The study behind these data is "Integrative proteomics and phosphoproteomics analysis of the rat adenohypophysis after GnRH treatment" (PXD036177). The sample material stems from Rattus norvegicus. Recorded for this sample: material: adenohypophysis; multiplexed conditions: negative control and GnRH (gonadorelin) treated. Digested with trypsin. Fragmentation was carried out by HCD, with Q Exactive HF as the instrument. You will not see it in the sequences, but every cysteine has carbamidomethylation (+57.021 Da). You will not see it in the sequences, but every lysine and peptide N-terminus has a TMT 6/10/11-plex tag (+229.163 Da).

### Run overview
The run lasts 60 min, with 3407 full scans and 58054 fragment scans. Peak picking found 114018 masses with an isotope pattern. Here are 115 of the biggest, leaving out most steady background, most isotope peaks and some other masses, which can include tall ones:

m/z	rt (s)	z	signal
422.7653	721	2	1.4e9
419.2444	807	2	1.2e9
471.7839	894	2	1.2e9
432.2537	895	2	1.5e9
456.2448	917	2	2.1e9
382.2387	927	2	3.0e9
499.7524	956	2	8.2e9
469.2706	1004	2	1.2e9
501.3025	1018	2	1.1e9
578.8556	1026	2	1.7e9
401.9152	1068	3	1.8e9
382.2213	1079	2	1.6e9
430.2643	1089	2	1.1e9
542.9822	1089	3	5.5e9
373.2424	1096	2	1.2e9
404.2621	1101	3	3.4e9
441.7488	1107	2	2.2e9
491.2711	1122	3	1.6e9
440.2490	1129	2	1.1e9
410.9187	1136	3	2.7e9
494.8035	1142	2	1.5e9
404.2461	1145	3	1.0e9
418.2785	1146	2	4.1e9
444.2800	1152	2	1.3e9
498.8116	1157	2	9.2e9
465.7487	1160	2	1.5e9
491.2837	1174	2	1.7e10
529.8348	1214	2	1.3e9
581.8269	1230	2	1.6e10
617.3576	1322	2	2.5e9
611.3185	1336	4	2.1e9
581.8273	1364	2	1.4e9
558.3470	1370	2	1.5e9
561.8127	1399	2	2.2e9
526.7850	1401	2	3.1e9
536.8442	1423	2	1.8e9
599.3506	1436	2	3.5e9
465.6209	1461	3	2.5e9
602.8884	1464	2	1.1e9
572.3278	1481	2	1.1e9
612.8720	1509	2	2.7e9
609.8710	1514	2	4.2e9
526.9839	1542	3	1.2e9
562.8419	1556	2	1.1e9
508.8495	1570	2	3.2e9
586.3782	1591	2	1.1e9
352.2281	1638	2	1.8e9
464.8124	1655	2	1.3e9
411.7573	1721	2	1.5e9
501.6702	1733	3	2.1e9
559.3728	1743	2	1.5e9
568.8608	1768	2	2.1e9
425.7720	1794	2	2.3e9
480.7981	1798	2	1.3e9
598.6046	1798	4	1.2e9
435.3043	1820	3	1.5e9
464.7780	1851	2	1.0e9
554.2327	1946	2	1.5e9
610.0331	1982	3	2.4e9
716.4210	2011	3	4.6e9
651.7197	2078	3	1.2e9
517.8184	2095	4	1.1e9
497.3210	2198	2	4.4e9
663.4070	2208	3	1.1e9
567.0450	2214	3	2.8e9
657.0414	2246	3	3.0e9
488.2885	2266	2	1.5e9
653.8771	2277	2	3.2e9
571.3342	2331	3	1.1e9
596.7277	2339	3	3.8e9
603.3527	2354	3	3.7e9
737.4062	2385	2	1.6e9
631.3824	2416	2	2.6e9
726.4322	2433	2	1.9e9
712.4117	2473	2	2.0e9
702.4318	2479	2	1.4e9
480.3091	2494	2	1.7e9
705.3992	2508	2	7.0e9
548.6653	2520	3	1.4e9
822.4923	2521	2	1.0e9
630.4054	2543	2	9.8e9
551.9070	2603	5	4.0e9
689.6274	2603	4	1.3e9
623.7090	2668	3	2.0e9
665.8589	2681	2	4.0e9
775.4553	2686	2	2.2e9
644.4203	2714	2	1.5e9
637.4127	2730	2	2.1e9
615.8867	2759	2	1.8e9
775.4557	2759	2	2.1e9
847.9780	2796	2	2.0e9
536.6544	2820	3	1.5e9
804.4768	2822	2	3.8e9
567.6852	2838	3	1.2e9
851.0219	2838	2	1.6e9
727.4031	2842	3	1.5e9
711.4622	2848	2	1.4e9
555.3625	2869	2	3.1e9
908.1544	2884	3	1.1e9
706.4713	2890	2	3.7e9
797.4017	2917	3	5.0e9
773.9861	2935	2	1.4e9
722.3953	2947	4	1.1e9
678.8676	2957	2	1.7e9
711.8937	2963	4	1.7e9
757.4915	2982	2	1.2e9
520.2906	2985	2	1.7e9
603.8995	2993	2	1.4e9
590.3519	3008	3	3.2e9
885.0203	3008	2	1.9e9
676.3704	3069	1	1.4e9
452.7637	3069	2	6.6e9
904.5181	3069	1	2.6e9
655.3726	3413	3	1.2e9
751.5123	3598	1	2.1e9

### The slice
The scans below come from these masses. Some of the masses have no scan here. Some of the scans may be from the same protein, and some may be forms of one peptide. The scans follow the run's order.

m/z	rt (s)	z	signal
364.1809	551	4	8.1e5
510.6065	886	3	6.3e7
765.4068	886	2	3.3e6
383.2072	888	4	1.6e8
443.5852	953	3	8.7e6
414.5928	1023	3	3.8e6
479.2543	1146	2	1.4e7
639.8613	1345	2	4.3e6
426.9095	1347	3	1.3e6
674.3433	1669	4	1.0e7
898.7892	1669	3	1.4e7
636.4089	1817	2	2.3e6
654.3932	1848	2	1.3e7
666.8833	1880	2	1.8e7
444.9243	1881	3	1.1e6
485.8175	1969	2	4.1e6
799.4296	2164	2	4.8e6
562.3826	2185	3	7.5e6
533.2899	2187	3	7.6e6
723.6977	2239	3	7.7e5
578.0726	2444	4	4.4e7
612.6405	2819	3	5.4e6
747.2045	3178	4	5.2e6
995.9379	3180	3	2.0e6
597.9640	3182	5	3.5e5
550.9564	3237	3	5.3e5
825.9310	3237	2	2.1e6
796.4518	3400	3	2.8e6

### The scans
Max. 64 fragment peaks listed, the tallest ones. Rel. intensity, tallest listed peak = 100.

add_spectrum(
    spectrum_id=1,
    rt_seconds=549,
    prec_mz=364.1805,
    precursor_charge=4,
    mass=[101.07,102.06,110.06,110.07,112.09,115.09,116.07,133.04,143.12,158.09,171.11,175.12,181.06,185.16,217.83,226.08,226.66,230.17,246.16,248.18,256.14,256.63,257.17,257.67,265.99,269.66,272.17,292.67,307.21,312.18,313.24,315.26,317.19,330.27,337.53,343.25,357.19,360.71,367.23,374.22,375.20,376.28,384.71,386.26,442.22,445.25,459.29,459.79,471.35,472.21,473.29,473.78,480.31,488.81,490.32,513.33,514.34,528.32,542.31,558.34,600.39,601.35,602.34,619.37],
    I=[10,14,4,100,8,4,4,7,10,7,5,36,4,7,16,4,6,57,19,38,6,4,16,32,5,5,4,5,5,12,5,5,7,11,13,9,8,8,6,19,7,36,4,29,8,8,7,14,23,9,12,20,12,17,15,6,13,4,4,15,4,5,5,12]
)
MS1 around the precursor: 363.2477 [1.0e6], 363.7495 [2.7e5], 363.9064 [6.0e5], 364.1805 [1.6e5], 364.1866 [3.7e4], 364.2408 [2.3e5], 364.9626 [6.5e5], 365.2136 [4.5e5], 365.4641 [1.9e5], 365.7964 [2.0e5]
Rank 1: LHQCDVCHR [firm, 99%]
From: Zinc finger protein 212 (Zfp212, G3V6U6)
Identified fragments:
101.07,immonium Q
110.07,immonium H
112.09,immonium R-NH3
133.04,immonium C(cam)
158.09,y1-NH3
175.12,y1
230.17,whole tag
312.18,y2
315.26,a1
343.25,b1
384.71,b4²⁺
442.22,b5²⁺
472.21,y3
480.31,b2

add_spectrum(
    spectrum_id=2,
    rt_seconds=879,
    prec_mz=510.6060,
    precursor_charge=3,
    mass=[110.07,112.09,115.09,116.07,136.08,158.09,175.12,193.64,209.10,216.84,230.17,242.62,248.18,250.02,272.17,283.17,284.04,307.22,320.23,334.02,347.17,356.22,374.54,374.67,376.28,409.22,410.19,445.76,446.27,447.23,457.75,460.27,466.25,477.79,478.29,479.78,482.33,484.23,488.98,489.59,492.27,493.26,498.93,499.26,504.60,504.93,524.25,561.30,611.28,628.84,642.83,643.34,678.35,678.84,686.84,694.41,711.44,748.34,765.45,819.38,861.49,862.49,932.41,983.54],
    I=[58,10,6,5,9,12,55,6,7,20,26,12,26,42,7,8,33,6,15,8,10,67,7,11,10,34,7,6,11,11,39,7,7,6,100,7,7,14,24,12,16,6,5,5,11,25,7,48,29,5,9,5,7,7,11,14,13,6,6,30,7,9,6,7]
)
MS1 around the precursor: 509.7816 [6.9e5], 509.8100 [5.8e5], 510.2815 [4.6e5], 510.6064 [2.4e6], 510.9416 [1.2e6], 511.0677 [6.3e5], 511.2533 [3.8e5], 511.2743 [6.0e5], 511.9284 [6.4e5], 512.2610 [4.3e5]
Rank 1: RLPDAHSDYAR [firm, 99%]
From: RNA-binding protein 14 (Rbm14, M0R9Q1)
Identified fragments:
110.07,immonium H
112.09,immonium R-NH3
136.08,immonium Y
158.09,y1-NH3
175.12,y1
193.64,b1²⁺
209.10,int(AH)
230.17,whole tag
356.22,b4²⁺
374.67,y6²⁺
409.22,y3
410.19,y7²⁺
460.27,b6²⁺
482.33,b2-NH3
504.60,prec-H2O³⁺
504.93,prec-NH3³⁺
524.25,y4
561.30,b8²⁺
611.28,y5
642.83,b9²⁺
678.35,b10²⁺
678.84,b10²⁺ 13C
694.41,b4-NH3
711.44,b4
748.34,y6
765.45,b5-NH3
819.38,y7

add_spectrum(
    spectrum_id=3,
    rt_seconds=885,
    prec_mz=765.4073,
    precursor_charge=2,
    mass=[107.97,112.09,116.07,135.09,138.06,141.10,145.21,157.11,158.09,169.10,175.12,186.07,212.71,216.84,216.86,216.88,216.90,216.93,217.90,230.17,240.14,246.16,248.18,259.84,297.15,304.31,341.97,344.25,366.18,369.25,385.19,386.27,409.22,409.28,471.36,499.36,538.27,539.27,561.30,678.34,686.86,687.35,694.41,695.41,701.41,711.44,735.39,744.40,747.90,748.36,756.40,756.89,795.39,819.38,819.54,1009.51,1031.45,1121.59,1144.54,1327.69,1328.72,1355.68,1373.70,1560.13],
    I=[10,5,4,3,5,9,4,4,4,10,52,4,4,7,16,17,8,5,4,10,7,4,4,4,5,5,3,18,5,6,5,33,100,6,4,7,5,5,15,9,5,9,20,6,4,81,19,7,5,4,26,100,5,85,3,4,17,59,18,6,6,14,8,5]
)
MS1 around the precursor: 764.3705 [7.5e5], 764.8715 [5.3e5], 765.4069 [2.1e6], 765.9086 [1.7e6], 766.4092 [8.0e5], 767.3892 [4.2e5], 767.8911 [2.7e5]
Same neutral mass as scan 2, in a different charge state and at about the same time. The peaks in common include scan 2's b4, b8²⁺, b10²⁺, y1, y3 and y7.
Rank 1: RLPDAHSDYAR [good, 95%]
From: RNA-binding protein 14 (Rbm14, M0R9Q1)
Identified fragments:
112.09,immonium R-NH3
157.11,y1-H2O
158.09,y1-NH3
175.12,y1
230.17,whole tag
246.16,y2
386.27,b1
409.22,y3
471.36,a2
499.36,b2
561.30,b8²⁺
678.34,b10²⁺
694.41,b4-NH3
711.44,b4
756.40,prec-H2O²⁺
756.89,prec-NH3²⁺
819.38,y7
1031.45,y9
1121.59,b8
1144.54,y10
1327.69,a10
1355.68,b10

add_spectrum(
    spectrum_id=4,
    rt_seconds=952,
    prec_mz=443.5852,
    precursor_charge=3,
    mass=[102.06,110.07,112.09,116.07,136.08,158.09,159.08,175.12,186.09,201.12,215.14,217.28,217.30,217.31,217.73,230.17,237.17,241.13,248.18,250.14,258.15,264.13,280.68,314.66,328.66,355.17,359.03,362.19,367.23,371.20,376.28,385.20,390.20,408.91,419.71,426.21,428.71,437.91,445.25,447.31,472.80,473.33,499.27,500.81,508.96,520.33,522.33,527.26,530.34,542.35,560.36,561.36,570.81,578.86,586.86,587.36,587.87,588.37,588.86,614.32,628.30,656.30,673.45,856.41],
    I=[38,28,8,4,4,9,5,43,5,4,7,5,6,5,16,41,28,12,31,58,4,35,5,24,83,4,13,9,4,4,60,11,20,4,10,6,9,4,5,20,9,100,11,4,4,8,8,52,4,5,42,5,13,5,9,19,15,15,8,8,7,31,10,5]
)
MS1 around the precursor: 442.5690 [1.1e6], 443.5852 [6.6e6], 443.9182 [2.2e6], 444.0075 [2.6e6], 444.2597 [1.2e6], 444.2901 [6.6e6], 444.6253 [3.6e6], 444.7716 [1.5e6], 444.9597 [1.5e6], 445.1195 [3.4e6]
Rank 1: CHELSPK [firm, 99%]
From: Testin (Tes, Q2LAP6)
Identified fragments:
102.06,immonium E
110.07,immonium H
201.12,int(LS)
230.17,whole tag
237.17,y2²⁺
264.13,b2²⁺
280.68,y3²⁺
328.66,b3²⁺
376.28,y1
385.20,b4²⁺
390.20,b1
419.71,b5-H2O²⁺
428.71,b5²⁺
437.91,prec-NH3³⁺
473.33,y2
499.27,a2
527.26,b2
542.35,y3-H2O
560.36,y3
628.30,a3
656.30,b3
673.45,y4

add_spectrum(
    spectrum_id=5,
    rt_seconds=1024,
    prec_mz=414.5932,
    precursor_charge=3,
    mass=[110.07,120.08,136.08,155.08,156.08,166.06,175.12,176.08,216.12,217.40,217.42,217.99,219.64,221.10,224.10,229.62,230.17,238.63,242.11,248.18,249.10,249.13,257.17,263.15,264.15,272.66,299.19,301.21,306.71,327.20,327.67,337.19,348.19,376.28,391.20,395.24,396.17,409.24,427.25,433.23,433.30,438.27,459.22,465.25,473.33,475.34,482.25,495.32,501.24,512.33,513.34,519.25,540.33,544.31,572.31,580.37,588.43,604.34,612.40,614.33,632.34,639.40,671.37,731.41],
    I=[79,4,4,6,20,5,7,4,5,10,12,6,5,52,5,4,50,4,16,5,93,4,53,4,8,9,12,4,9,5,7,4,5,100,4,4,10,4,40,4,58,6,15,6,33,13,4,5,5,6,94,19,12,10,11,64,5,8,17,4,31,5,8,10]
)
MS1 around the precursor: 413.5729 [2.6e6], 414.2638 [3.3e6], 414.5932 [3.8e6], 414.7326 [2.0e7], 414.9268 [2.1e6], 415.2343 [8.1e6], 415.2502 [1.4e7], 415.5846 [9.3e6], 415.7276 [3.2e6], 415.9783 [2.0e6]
Rank 1: HASEIVK [good, 95%]
From: DOP1 leucine zipper like protein B (Dop1b, A0ABK0LFK5)
Identified fragments:
110.07,immonium H
219.64,b2²⁺
230.17,whole tag
263.15,b3²⁺
327.67,b4²⁺
376.28,y1
438.27,b2
475.34,y2
588.43,y3

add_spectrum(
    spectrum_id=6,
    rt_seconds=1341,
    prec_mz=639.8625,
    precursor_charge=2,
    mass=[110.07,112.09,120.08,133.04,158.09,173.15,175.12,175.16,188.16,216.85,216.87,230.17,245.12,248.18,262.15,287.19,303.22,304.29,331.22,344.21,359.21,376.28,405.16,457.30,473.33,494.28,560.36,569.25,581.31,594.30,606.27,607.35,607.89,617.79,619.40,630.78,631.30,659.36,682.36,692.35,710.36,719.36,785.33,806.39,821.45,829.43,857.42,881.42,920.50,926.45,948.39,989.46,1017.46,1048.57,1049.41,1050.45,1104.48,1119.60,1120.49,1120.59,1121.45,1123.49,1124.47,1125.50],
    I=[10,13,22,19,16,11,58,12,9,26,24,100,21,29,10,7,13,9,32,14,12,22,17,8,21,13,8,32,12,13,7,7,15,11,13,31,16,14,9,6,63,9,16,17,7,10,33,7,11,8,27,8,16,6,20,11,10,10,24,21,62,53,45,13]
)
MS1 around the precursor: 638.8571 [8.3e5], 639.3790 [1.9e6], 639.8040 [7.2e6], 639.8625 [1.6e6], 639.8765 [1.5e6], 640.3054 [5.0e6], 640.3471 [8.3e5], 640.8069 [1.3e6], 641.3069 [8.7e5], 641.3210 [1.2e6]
Rank 1: ECSLSPK [good, 90%]
From: Dematin actin binding protein (Dmtn, A0A8I6AT61)
Identified fragments:
133.04,immonium C(cam)
230.17,whole tag
331.22,a1
359.21,b1
376.28,y1
473.33,y2
560.36,y3
606.27,b3
719.36,b4
806.39,b5
920.50,y6

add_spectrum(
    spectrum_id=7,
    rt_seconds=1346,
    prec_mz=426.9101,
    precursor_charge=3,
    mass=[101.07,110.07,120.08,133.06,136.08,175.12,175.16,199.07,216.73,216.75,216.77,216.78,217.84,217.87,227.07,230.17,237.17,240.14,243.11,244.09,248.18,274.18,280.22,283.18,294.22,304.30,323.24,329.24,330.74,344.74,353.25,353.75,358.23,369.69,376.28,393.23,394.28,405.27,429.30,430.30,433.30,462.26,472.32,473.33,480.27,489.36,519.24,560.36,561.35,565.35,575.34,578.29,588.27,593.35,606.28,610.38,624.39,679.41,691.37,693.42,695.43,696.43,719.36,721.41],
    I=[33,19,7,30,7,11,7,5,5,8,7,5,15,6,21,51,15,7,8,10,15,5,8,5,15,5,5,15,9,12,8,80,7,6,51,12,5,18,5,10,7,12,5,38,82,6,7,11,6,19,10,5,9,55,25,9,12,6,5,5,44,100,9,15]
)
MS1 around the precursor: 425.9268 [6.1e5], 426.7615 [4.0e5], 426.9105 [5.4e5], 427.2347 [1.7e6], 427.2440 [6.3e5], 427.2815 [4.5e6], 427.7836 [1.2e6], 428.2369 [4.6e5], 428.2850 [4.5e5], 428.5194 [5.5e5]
The same neutral mass as scan 6, in a different charge state and at about the same time. Shared peaks include that scan's b3, b4, y1, y2 and y3.
Rank 1: ECSLSPK [firm, 98%]
From: Dematin actin binding protein (Dmtn, A0A8I6AT61)
Identified fragments:
230.17,whole tag
237.17,y2²⁺
376.28,y1
473.33,y2
519.24,b2
560.36,y3
588.27,b3-H2O
606.28,b3
691.37,a4
719.36,b4

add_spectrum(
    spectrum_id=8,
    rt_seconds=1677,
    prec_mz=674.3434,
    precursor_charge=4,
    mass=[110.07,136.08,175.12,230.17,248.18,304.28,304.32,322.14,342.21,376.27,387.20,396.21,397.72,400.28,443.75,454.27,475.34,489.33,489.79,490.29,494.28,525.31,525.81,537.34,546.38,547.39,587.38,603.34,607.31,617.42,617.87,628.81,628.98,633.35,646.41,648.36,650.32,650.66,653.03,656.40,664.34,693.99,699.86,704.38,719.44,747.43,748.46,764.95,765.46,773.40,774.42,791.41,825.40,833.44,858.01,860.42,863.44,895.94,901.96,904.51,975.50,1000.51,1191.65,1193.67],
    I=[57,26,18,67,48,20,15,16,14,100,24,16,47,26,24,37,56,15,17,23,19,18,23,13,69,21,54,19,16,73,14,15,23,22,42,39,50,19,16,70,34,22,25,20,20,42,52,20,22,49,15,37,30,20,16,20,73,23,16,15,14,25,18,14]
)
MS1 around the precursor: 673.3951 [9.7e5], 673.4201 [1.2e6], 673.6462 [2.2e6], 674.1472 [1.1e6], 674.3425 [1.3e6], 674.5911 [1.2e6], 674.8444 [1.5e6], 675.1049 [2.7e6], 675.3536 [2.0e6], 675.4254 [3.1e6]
Rank 1: TQSSASLAASYAAQQHPQAAASYR [good, 90%]
From: RNA-binding protein 14 (Rbm14, M0R9Q1)
Identified fragments:
110.07,immonium H
136.08,immonium Y
175.12,y1
230.17,whole tag
322.14,int(ASY)
628.81,y11²⁺
633.35,b4
664.34,y12²⁺
699.86,y13²⁺
704.38,b5
773.40,b6-H2O
791.41,b6
860.42,y16²⁺
863.44,y8
895.94,y17²⁺
904.51,b7
1000.51,y9

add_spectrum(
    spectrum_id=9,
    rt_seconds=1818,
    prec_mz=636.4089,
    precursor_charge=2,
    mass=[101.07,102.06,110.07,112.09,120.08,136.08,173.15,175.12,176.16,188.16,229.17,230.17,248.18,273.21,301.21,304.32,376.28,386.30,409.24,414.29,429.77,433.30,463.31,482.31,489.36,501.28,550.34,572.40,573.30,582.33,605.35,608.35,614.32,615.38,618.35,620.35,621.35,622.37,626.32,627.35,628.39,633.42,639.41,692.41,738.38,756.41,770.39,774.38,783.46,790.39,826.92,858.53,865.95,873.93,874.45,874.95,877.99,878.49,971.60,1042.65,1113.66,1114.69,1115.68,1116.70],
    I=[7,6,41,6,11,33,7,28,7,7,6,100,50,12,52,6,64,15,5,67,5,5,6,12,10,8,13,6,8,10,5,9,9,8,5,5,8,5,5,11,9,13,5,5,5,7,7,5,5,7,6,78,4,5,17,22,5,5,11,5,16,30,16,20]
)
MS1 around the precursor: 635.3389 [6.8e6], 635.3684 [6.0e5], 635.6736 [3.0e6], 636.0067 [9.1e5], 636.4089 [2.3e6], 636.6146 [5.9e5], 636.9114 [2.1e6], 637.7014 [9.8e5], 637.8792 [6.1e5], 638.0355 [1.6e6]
Rank 1: ALPQGSIK [good, 95%]
From: Unconventional myosin-XIX (Myo19, D3Z8I9)
Identified fragments:
101.07,immonium Q
230.17,whole tag
273.21,a1
301.21,b1
376.28,y1
386.30,a2
414.29,b2
429.77,y6²⁺
489.36,y2
622.37,b4-NH3
633.42,y4
639.41,b4
783.46,b6
858.53,y6
971.60,y7

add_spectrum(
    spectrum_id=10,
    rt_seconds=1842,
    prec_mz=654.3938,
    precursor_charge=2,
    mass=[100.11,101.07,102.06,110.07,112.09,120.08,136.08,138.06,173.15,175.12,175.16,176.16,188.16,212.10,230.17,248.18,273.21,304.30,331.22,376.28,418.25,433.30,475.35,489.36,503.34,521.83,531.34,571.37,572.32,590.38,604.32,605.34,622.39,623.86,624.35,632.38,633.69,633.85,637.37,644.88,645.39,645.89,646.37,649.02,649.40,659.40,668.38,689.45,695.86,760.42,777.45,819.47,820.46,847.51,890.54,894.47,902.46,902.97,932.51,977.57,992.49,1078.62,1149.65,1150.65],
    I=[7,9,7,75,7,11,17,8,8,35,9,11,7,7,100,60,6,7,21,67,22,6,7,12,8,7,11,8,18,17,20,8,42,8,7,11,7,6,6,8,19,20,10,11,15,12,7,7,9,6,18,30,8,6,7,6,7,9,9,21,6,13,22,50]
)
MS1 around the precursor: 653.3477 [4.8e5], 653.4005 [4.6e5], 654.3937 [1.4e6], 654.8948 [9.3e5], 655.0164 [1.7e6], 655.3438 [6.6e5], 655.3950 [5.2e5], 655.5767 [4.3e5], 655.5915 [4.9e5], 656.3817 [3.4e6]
Rank 1: TSIQCLK [firm, 99%]
From: DOP1 leucine zipper like protein B (Dop1b, A0ABK0LFK5)
Identified fragments:
101.07,immonium Q
230.17,whole tag
331.22,b1
376.28,y1
418.25,b2
489.36,y2
503.34,a3
531.34,b3
645.39,prec-H2O²⁺
645.89,prec-NH3²⁺
649.40,y3
659.40,b4
760.42,y4-NH3
777.45,y4
890.54,y5
932.51,b6
977.57,y6

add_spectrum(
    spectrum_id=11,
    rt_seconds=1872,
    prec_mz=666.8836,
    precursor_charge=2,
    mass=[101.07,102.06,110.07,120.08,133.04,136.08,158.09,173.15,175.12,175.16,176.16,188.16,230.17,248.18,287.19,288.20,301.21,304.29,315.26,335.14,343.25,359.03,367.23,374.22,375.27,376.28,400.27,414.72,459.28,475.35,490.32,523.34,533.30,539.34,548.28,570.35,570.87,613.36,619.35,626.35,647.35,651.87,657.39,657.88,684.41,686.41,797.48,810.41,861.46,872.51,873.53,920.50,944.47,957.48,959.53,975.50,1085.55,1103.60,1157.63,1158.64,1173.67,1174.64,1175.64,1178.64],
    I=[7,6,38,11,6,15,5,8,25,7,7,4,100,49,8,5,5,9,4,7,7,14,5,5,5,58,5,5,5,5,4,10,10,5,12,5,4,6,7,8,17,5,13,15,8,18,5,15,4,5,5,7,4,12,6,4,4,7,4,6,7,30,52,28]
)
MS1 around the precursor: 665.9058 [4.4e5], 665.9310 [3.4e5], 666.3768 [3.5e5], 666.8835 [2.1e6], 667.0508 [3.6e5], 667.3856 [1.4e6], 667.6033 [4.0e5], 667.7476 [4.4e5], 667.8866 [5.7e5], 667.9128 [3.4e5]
Rank 1: GSSSVYFK [firm, 99%]
From: DOP1 leucine zipper like protein B (Dop1b, A0ABK0LFK5)
Identified fragments:
120.08,immonium F
136.08,immonium Y
230.17,whole tag
287.19,b1
374.22,b2
376.28,y1
523.34,y2
548.28,b4
647.35,b5
657.88,prec-H2O²⁺
686.41,y3
810.41,b6
872.51,y5
957.48,b7
959.53,y6

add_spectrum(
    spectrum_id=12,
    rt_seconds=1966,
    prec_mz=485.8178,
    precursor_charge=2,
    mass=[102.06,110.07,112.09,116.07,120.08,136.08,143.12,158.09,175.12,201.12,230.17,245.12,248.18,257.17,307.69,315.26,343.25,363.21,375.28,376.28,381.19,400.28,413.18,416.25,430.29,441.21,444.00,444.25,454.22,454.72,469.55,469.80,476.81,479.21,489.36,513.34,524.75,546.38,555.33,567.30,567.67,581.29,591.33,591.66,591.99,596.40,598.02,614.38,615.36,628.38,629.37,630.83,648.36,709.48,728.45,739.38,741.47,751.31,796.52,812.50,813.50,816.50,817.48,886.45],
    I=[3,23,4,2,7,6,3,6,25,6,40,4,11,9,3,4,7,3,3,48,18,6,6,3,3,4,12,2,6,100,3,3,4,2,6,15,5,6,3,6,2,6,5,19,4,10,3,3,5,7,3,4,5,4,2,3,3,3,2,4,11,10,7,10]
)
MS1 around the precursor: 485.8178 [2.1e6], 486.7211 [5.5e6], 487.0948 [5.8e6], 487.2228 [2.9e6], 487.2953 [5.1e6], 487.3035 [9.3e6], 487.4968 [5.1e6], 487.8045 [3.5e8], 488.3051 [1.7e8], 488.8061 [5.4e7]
Rank 1: LGPVLSR [good, 90%]
From: SAM and SH3 domain containing 1 (Sash1, A0A8I6GLI1)
Identified fragments:
112.09,immonium R-NH3
158.09,y1-NH3
175.12,y1
230.17,whole tag
245.12,y2-NH3
315.26,a1
343.25,b1
400.28,b2
476.81,prec-H2O²⁺
596.40,b4
628.38,y6
709.48,b5
796.52,b6

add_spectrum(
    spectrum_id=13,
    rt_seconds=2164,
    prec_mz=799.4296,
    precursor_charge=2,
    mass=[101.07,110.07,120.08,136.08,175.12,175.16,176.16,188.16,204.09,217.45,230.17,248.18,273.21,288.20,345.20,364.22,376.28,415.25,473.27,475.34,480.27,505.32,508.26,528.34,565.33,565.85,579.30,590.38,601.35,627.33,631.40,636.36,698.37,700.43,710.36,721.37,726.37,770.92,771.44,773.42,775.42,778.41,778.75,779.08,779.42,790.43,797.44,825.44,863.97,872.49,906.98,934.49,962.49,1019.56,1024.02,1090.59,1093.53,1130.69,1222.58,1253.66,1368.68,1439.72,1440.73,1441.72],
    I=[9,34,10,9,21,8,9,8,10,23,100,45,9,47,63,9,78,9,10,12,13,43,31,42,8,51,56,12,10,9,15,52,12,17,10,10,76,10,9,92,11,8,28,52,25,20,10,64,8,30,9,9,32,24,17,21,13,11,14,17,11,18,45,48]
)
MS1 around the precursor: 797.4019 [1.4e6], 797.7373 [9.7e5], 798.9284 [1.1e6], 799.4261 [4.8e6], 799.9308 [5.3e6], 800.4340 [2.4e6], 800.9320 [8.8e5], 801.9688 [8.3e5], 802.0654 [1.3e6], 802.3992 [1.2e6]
Rank 1: DYAFVHMEK [firm, 99%]
From: RNA-binding protein 14 (Rbm14, M0R9Q1)
Identified fragments:
110.07,immonium H
120.08,immonium F
136.08,immonium Y
230.17,whole tag
345.20,b1
376.28,y1
480.27,a2
505.32,y2
508.26,b2
579.30,b3
627.33,y8²⁺
636.36,y3
698.37,a4
726.37,b4
773.42,y4
790.43,prec-H2O²⁺
797.44,a5
825.44,b5
872.49,y5
962.49,b6
1019.56,y6
1090.59,y7
1093.53,b7
1222.58,b8
1253.66,y8

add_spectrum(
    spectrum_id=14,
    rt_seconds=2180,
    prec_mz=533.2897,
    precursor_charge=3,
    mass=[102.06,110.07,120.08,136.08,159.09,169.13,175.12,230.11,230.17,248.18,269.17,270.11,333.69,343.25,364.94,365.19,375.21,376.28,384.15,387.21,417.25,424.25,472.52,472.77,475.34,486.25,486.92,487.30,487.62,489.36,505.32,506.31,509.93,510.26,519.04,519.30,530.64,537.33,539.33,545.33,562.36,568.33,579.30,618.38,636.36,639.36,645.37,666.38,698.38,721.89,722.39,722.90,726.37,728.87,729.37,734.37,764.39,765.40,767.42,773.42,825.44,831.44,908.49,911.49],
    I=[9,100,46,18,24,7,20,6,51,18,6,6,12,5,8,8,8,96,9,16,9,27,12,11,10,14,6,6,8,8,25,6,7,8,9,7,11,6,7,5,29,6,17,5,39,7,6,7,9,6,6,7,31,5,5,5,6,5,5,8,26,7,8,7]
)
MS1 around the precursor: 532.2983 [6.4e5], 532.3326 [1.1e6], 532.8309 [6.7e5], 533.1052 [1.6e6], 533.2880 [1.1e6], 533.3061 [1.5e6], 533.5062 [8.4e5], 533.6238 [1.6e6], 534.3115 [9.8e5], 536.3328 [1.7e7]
Same neutral mass as scan 13, at another charge and at about the same time. Recurring here: that scan's b3, b4, b5, y1, y2, y3 and y4.
Rank 1: DYAFVHMEK [firm, 99%]
From: RNA-binding protein 14 (Rbm14, M0R9Q1)
Identified fragments:
102.06,immonium E
110.07,immonium H
120.08,immonium F
136.08,immonium Y
230.17,whole tag
376.28,y1
387.21,y4²⁺
505.32,y2
579.30,b3
636.36,y3
698.38,a4
726.37,b4
773.42,y4
825.44,b5

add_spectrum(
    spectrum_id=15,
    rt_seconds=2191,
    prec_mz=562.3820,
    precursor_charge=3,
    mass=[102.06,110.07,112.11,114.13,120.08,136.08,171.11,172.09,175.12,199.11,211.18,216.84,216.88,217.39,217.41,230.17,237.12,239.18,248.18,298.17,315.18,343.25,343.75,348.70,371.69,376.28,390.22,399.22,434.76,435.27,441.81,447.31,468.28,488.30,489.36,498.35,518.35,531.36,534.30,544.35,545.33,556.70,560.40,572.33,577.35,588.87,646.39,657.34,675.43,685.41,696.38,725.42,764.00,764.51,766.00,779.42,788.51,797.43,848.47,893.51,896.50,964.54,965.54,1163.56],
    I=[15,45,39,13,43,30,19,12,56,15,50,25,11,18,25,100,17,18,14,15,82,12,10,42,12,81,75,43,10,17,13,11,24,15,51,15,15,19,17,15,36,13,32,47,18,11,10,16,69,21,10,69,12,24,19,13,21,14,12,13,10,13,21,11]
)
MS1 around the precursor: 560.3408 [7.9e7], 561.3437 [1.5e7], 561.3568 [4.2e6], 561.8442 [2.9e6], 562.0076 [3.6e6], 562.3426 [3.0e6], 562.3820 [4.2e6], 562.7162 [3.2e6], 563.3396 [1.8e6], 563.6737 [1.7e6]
Rank 1: VKPVLLNSK [good, 90%]
From: Epidermal growth factor receptor pathway substrate 15 (Eps15, A0A8I5YC99)
Identified fragments:
230.17,whole tag
343.75,b2²⁺
376.28,y1
441.81,b4²⁺
498.35,b5²⁺
556.70,prec-NH3³⁺
577.35,y3

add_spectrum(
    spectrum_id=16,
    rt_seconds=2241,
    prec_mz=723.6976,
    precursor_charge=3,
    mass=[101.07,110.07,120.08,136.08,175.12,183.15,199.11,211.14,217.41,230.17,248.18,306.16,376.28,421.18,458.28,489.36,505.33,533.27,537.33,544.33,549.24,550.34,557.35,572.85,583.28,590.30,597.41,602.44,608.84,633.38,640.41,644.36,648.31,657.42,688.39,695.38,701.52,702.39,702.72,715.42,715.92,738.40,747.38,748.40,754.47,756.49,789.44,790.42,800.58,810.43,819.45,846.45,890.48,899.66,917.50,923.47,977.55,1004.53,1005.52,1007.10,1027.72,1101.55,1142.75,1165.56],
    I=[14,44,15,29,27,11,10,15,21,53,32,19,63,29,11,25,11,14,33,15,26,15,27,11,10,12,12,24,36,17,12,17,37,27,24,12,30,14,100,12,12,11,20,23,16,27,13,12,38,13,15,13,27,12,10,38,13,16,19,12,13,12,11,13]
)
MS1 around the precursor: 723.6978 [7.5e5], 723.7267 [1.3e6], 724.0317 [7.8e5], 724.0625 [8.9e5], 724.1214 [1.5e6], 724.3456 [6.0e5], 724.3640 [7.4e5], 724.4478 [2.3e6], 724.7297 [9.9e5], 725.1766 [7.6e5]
Rank 1: DIVMTQSPTSM(ox)SISVGDR [good, 90%]
From: RCG56561 (rCG_56561, A6IA53)
Identified fragments:
101.07,immonium Q
175.12,y1
230.17,whole tag
458.28,b2
533.27,y5
557.35,b3
583.28,y11²⁺
688.39,b4
789.44,b5
917.50,b6
1004.53,b7
1165.56,y11

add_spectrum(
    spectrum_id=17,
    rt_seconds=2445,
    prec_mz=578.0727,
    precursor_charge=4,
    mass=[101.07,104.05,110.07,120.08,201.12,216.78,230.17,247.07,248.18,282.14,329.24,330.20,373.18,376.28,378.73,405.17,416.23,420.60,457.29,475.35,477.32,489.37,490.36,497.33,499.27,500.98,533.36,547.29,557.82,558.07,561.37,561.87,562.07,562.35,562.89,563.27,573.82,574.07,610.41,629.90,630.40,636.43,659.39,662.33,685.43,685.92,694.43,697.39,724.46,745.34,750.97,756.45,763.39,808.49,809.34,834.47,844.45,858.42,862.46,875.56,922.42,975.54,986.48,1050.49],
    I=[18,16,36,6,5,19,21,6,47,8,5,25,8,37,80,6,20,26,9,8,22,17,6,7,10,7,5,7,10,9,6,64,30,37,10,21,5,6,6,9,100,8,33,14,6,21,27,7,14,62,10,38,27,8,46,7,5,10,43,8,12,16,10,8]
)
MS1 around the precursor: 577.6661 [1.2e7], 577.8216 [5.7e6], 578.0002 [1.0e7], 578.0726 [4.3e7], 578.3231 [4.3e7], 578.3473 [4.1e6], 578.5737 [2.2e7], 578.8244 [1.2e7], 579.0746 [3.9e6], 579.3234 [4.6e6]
Rank 1: not identified

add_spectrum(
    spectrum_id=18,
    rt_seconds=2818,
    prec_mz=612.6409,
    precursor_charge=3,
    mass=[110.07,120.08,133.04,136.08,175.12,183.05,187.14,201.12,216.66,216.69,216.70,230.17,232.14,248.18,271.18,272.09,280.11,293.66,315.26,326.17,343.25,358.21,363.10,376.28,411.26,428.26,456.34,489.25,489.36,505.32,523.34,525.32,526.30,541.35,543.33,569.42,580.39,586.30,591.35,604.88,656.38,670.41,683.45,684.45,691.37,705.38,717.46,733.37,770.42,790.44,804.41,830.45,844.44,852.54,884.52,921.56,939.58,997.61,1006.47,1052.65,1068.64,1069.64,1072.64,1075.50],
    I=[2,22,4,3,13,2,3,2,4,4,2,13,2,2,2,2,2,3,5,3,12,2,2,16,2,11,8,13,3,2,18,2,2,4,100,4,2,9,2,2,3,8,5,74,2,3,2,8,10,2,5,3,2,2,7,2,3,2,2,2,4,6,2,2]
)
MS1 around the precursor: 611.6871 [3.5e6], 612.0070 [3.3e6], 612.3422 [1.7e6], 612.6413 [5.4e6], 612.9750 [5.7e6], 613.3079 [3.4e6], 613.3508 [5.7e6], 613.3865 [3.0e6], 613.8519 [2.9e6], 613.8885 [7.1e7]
Rank 1: GSDPFASDCFFK [firm, 99%]
From: Epidermal growth factor receptor pathway substrate 15 (Eps15, A0A8I5YC99)
Identified fragments:
120.08,immonium F
133.04,immonium C(cam)
230.17,whole tag
363.10,int(SDC)
376.28,y1
489.25,b3
523.34,y2
586.30,b4
670.41,y3
705.38,a5
733.37,b5
804.41,b6
830.45,y4
1006.47,b8

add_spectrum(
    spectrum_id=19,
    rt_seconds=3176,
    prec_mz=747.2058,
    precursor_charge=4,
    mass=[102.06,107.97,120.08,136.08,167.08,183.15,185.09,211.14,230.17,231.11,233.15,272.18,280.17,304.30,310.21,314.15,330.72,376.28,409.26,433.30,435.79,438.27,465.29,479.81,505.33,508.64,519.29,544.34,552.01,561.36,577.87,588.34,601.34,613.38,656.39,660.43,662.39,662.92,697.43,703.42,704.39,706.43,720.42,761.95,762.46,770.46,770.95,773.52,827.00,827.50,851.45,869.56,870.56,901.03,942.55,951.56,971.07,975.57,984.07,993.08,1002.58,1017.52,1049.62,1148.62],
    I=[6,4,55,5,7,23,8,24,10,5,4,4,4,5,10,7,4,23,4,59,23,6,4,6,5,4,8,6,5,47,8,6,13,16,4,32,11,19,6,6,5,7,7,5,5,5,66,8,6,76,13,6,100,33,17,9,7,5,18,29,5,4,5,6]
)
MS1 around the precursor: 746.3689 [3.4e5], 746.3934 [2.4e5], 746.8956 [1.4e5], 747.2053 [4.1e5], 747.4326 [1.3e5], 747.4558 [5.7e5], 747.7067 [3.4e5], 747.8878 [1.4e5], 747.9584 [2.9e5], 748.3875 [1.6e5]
Rank 1: EIEKPVAVSELFTTLPIVQGK [firm, 99%]
From: Ribonuclease P/MRP subunit p30 (Rpp30, A0A8I6AG83)
Identified fragments:
102.06,immonium E
120.08,immonium F
183.15,int(LP-CO)
211.14,int(LP)
230.17,whole tag
310.21,int(PIV)
330.72,y4²⁺
376.28,y1
433.30,y2
435.79,y6²⁺
438.27,int(PIVQ)
479.81,b4²⁺
561.36,y3
577.87,b6²⁺
601.34,b3
613.38,b7²⁺
660.43,y4
662.92,b8²⁺
697.43,b9-H2O²⁺
706.43,b9²⁺
761.95,b10-H2O²⁺
762.46,b10-H2O²⁺ 13C
770.95,b10²⁺
773.52,y5
827.50,b11²⁺
870.56,y6
901.03,b12²⁺
942.55,b13-H2O²⁺
951.56,b13²⁺
993.08,b14-H2O²⁺
1049.62,b15-H2O²⁺

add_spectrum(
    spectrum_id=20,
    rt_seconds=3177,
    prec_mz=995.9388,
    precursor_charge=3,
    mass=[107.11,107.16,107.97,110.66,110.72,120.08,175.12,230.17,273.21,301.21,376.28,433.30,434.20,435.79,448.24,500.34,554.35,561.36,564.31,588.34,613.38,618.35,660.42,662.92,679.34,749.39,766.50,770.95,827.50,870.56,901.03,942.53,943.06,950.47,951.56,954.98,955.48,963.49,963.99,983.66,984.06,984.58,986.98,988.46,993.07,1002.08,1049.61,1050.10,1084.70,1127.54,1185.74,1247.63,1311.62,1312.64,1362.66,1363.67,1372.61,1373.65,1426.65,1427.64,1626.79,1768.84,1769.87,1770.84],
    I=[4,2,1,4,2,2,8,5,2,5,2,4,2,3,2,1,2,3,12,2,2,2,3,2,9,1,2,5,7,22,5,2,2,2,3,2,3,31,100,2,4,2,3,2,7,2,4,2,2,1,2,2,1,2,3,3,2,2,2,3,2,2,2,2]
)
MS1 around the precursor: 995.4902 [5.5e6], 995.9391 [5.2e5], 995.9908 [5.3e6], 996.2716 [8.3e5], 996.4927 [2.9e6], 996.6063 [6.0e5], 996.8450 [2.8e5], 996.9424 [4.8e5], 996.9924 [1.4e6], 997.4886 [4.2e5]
Same neutral mass as scan 19, in a different charge state and at about the same time. Recurring here: that scan's b12²⁺, b13²⁺, y1, y2, y3, y4, y6 and y6²⁺.
Rank 1: EIEKPVAVSELFTTLPIVQGK [firm, 99%]
From: Ribonuclease P/MRP subunit p30 (Rpp30, A0A8I6AG83)
Identified fragments:
120.08,immonium F
230.17,whole tag
376.28,y1
433.30,y2
435.79,y6²⁺
561.36,y3
613.38,b7²⁺
660.42,y4
662.92,b8²⁺
770.95,b10²⁺
827.50,b11²⁺
870.56,y6
901.03,b12²⁺
951.56,b13²⁺
993.07,b14-H2O²⁺
1002.08,b14²⁺
1049.61,b15-H2O²⁺
1050.10,b15-NH3²⁺
1084.70,y8
1185.74,y9

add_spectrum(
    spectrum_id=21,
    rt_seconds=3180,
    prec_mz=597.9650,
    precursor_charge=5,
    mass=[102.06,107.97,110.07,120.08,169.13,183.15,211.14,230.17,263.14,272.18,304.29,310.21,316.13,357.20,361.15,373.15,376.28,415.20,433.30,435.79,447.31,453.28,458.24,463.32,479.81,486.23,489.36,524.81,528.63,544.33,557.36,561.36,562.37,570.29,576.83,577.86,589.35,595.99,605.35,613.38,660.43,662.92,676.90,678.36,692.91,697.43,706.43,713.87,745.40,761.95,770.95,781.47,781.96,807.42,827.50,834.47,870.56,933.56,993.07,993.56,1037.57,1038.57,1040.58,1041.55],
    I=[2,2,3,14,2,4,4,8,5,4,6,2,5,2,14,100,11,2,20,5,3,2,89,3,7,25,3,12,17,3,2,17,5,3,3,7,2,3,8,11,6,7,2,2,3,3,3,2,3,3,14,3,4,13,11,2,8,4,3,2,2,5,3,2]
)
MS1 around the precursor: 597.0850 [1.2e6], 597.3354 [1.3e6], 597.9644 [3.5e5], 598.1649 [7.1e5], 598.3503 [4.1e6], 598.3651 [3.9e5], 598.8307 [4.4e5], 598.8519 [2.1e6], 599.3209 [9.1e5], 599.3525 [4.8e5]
Same neutral mass as scan 19, in a different charge state and at about the same time. Recurring here: scan 19's b10²⁺, b11²⁺, y1, y2, y3, y4, y6 and y6²⁺.
Rank 1: EIEKPVAVSELFTTLPIVQGK [firm, 99%]
From: Ribonuclease P/MRP subunit p30 (Rpp30, A0A8I6AG83)
Identified fragments:
102.06,immonium E
120.08,immonium F
230.17,whole tag
310.21,int(PIV)
376.28,y1
433.30,y2
435.79,y6²⁺
479.81,b4²⁺
544.33,y3-NH3
561.36,y3
577.86,b6²⁺
613.38,b7²⁺
660.43,y4
662.92,b8²⁺
697.43,b9-H2O²⁺
706.43,b9²⁺
761.95,b10-H2O²⁺
770.95,b10²⁺
827.50,b11²⁺
870.56,y6
993.07,b14-H2O²⁺
993.56,b14-NH3²⁺

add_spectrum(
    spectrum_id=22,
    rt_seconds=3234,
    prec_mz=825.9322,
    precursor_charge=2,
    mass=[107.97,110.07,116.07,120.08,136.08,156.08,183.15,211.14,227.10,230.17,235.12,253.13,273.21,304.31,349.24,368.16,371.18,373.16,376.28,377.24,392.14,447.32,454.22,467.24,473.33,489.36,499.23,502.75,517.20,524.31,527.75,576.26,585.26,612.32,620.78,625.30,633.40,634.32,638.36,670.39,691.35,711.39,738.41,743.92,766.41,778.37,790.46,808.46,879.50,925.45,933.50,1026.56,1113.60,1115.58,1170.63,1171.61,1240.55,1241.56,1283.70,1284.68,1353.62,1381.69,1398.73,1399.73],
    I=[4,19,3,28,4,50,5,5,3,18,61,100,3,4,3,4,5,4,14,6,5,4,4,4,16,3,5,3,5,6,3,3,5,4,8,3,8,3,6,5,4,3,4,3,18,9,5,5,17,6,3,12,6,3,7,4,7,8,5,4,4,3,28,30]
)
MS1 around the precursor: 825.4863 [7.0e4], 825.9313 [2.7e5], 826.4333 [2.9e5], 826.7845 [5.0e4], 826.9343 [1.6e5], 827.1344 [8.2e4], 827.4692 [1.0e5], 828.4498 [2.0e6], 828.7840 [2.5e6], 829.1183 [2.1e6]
Rank 1: FFNQLFSGLDPH [firm, 99%]
From: Cysteine sulfinic acid decarboxylase (Csad, Q64611)
Identified fragments:
110.07,immonium H
120.08,immonium F
156.08,y1
230.17,whole tag
235.12,y2-H2O
253.13,y2
349.24,a1
368.16,y3
377.24,b1
524.31,b2
625.30,y6
638.36,b3
766.41,b4
879.50,b5
1026.56,b6
1113.60,b7
1170.63,b8
1283.70,b9
1398.73,b10
1399.73,b10 13C

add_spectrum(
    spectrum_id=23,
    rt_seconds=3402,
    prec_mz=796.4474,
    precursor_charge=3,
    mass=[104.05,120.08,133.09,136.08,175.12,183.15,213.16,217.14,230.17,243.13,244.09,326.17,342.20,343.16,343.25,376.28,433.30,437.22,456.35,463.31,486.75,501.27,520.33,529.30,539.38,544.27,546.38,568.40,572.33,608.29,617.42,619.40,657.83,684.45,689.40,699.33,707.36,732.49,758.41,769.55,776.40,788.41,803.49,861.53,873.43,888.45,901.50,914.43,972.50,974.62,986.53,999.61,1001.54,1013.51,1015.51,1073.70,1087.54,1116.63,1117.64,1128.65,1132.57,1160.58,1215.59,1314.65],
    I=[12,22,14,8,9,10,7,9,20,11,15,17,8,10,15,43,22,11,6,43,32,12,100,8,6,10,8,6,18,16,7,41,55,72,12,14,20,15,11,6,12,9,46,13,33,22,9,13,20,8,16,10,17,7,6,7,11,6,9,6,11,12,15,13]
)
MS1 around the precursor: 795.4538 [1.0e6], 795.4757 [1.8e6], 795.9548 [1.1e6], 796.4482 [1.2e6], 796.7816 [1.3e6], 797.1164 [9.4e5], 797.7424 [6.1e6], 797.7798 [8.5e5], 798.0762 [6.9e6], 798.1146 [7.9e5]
Rank 1: AAAEWDVDQVVIELVGSK [firm, 99%]
From: DOP1 leucine zipper like protein B (Dop1b, A0ABK0LFK5)
Identified fragments:
230.17,whole tag
342.20,int(VIE)
343.16,int(VDQ)
376.28,y1
463.31,y2
520.33,y3
572.33,b4
619.40,y4
732.49,y5
758.41,b5
861.53,y6
873.43,b6
972.50,b7
1215.59,b9
1314.65,b10

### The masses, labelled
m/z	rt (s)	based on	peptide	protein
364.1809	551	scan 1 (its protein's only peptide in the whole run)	LHQCDVCHR	Zfp212 (rests on one peptide)
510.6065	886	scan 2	RLPDAHSDYAR	Rbm14
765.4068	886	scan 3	RLPDAHSDYAR	Rbm14
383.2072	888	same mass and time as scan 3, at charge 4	RLPDAHSDYAR	Rbm14
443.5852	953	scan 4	CHELSPK	Tes
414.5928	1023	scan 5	HASEIVK	Dop1b
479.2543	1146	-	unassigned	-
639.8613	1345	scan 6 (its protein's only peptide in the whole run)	ECSLSPK	Dmtn (rests on one peptide)
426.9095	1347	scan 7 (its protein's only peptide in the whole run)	ECSLSPK	Dmtn (rests on one peptide)
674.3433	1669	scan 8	TQSSASLAASYAAQQHPQAAASYR	Rbm14
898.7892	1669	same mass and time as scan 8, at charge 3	TQSSASLAASYAAQQHPQAAASYR	Rbm14
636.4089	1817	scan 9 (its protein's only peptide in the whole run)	ALPQGSIK	Myo19 (rests on one peptide)
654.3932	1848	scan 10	TSIQCLK	Dop1b
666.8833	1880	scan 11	GSSSVYFK	Dop1b
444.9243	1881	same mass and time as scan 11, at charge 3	GSSSVYFK	Dop1b
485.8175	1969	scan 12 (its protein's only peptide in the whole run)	LGPVLSR	Sash1 (rests on one peptide)
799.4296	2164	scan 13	DYAFVHMEK	Rbm14
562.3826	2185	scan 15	VKPVLLNSK	Eps15
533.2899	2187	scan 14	DYAFVHMEK	Rbm14
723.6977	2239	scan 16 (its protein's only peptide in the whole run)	DIVMTQSPTSM(ox)SISVGDR	RCG56561 (A6IA53) (rests on one peptide)
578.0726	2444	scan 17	unassigned	-
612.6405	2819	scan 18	GSDPFASDCFFK	Eps15
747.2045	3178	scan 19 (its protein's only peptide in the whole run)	EIEKPVAVSELFTTLPIVQGK	Rpp30 (rests on one peptide)
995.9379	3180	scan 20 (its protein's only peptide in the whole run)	EIEKPVAVSELFTTLPIVQGK	Rpp30 (rests on one peptide)
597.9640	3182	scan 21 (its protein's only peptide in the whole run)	EIEKPVAVSELFTTLPIVQGK	Rpp30 (rests on one peptide)
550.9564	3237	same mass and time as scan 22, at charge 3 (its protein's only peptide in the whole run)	FFNQLFSGLDPH	Csad (rests on one peptide)
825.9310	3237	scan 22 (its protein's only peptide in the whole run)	FFNQLFSGLDPH	Csad (rests on one peptide)
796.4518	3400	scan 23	AAAEWDVDQVVIELVGSK	Dop1b

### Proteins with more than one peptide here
- Scans 2, 3, 8, 13 and 14: 3 peptides of RNA-binding protein 14 (Rbm14, M0R9Q1). These scans cover residues 113-121, 518-541 and 637-647 of its 669 residues.
- Scans 5, 10, 11 and 23: 4 peptides of DOP1 leucine zipper like protein B (Dop1b, A0ABK0LFK5). These scans cover residues 424-430, 723-740, 1008-1014 and 1654-1661 of its 2306 residues.
- Scans 15 and 18: 2 peptides of Epidermal growth factor receptor pathway substrate 15 (Eps15, A0A8I5YC99). These scans cover residues 151-159 and 685-696 of its 933 residues.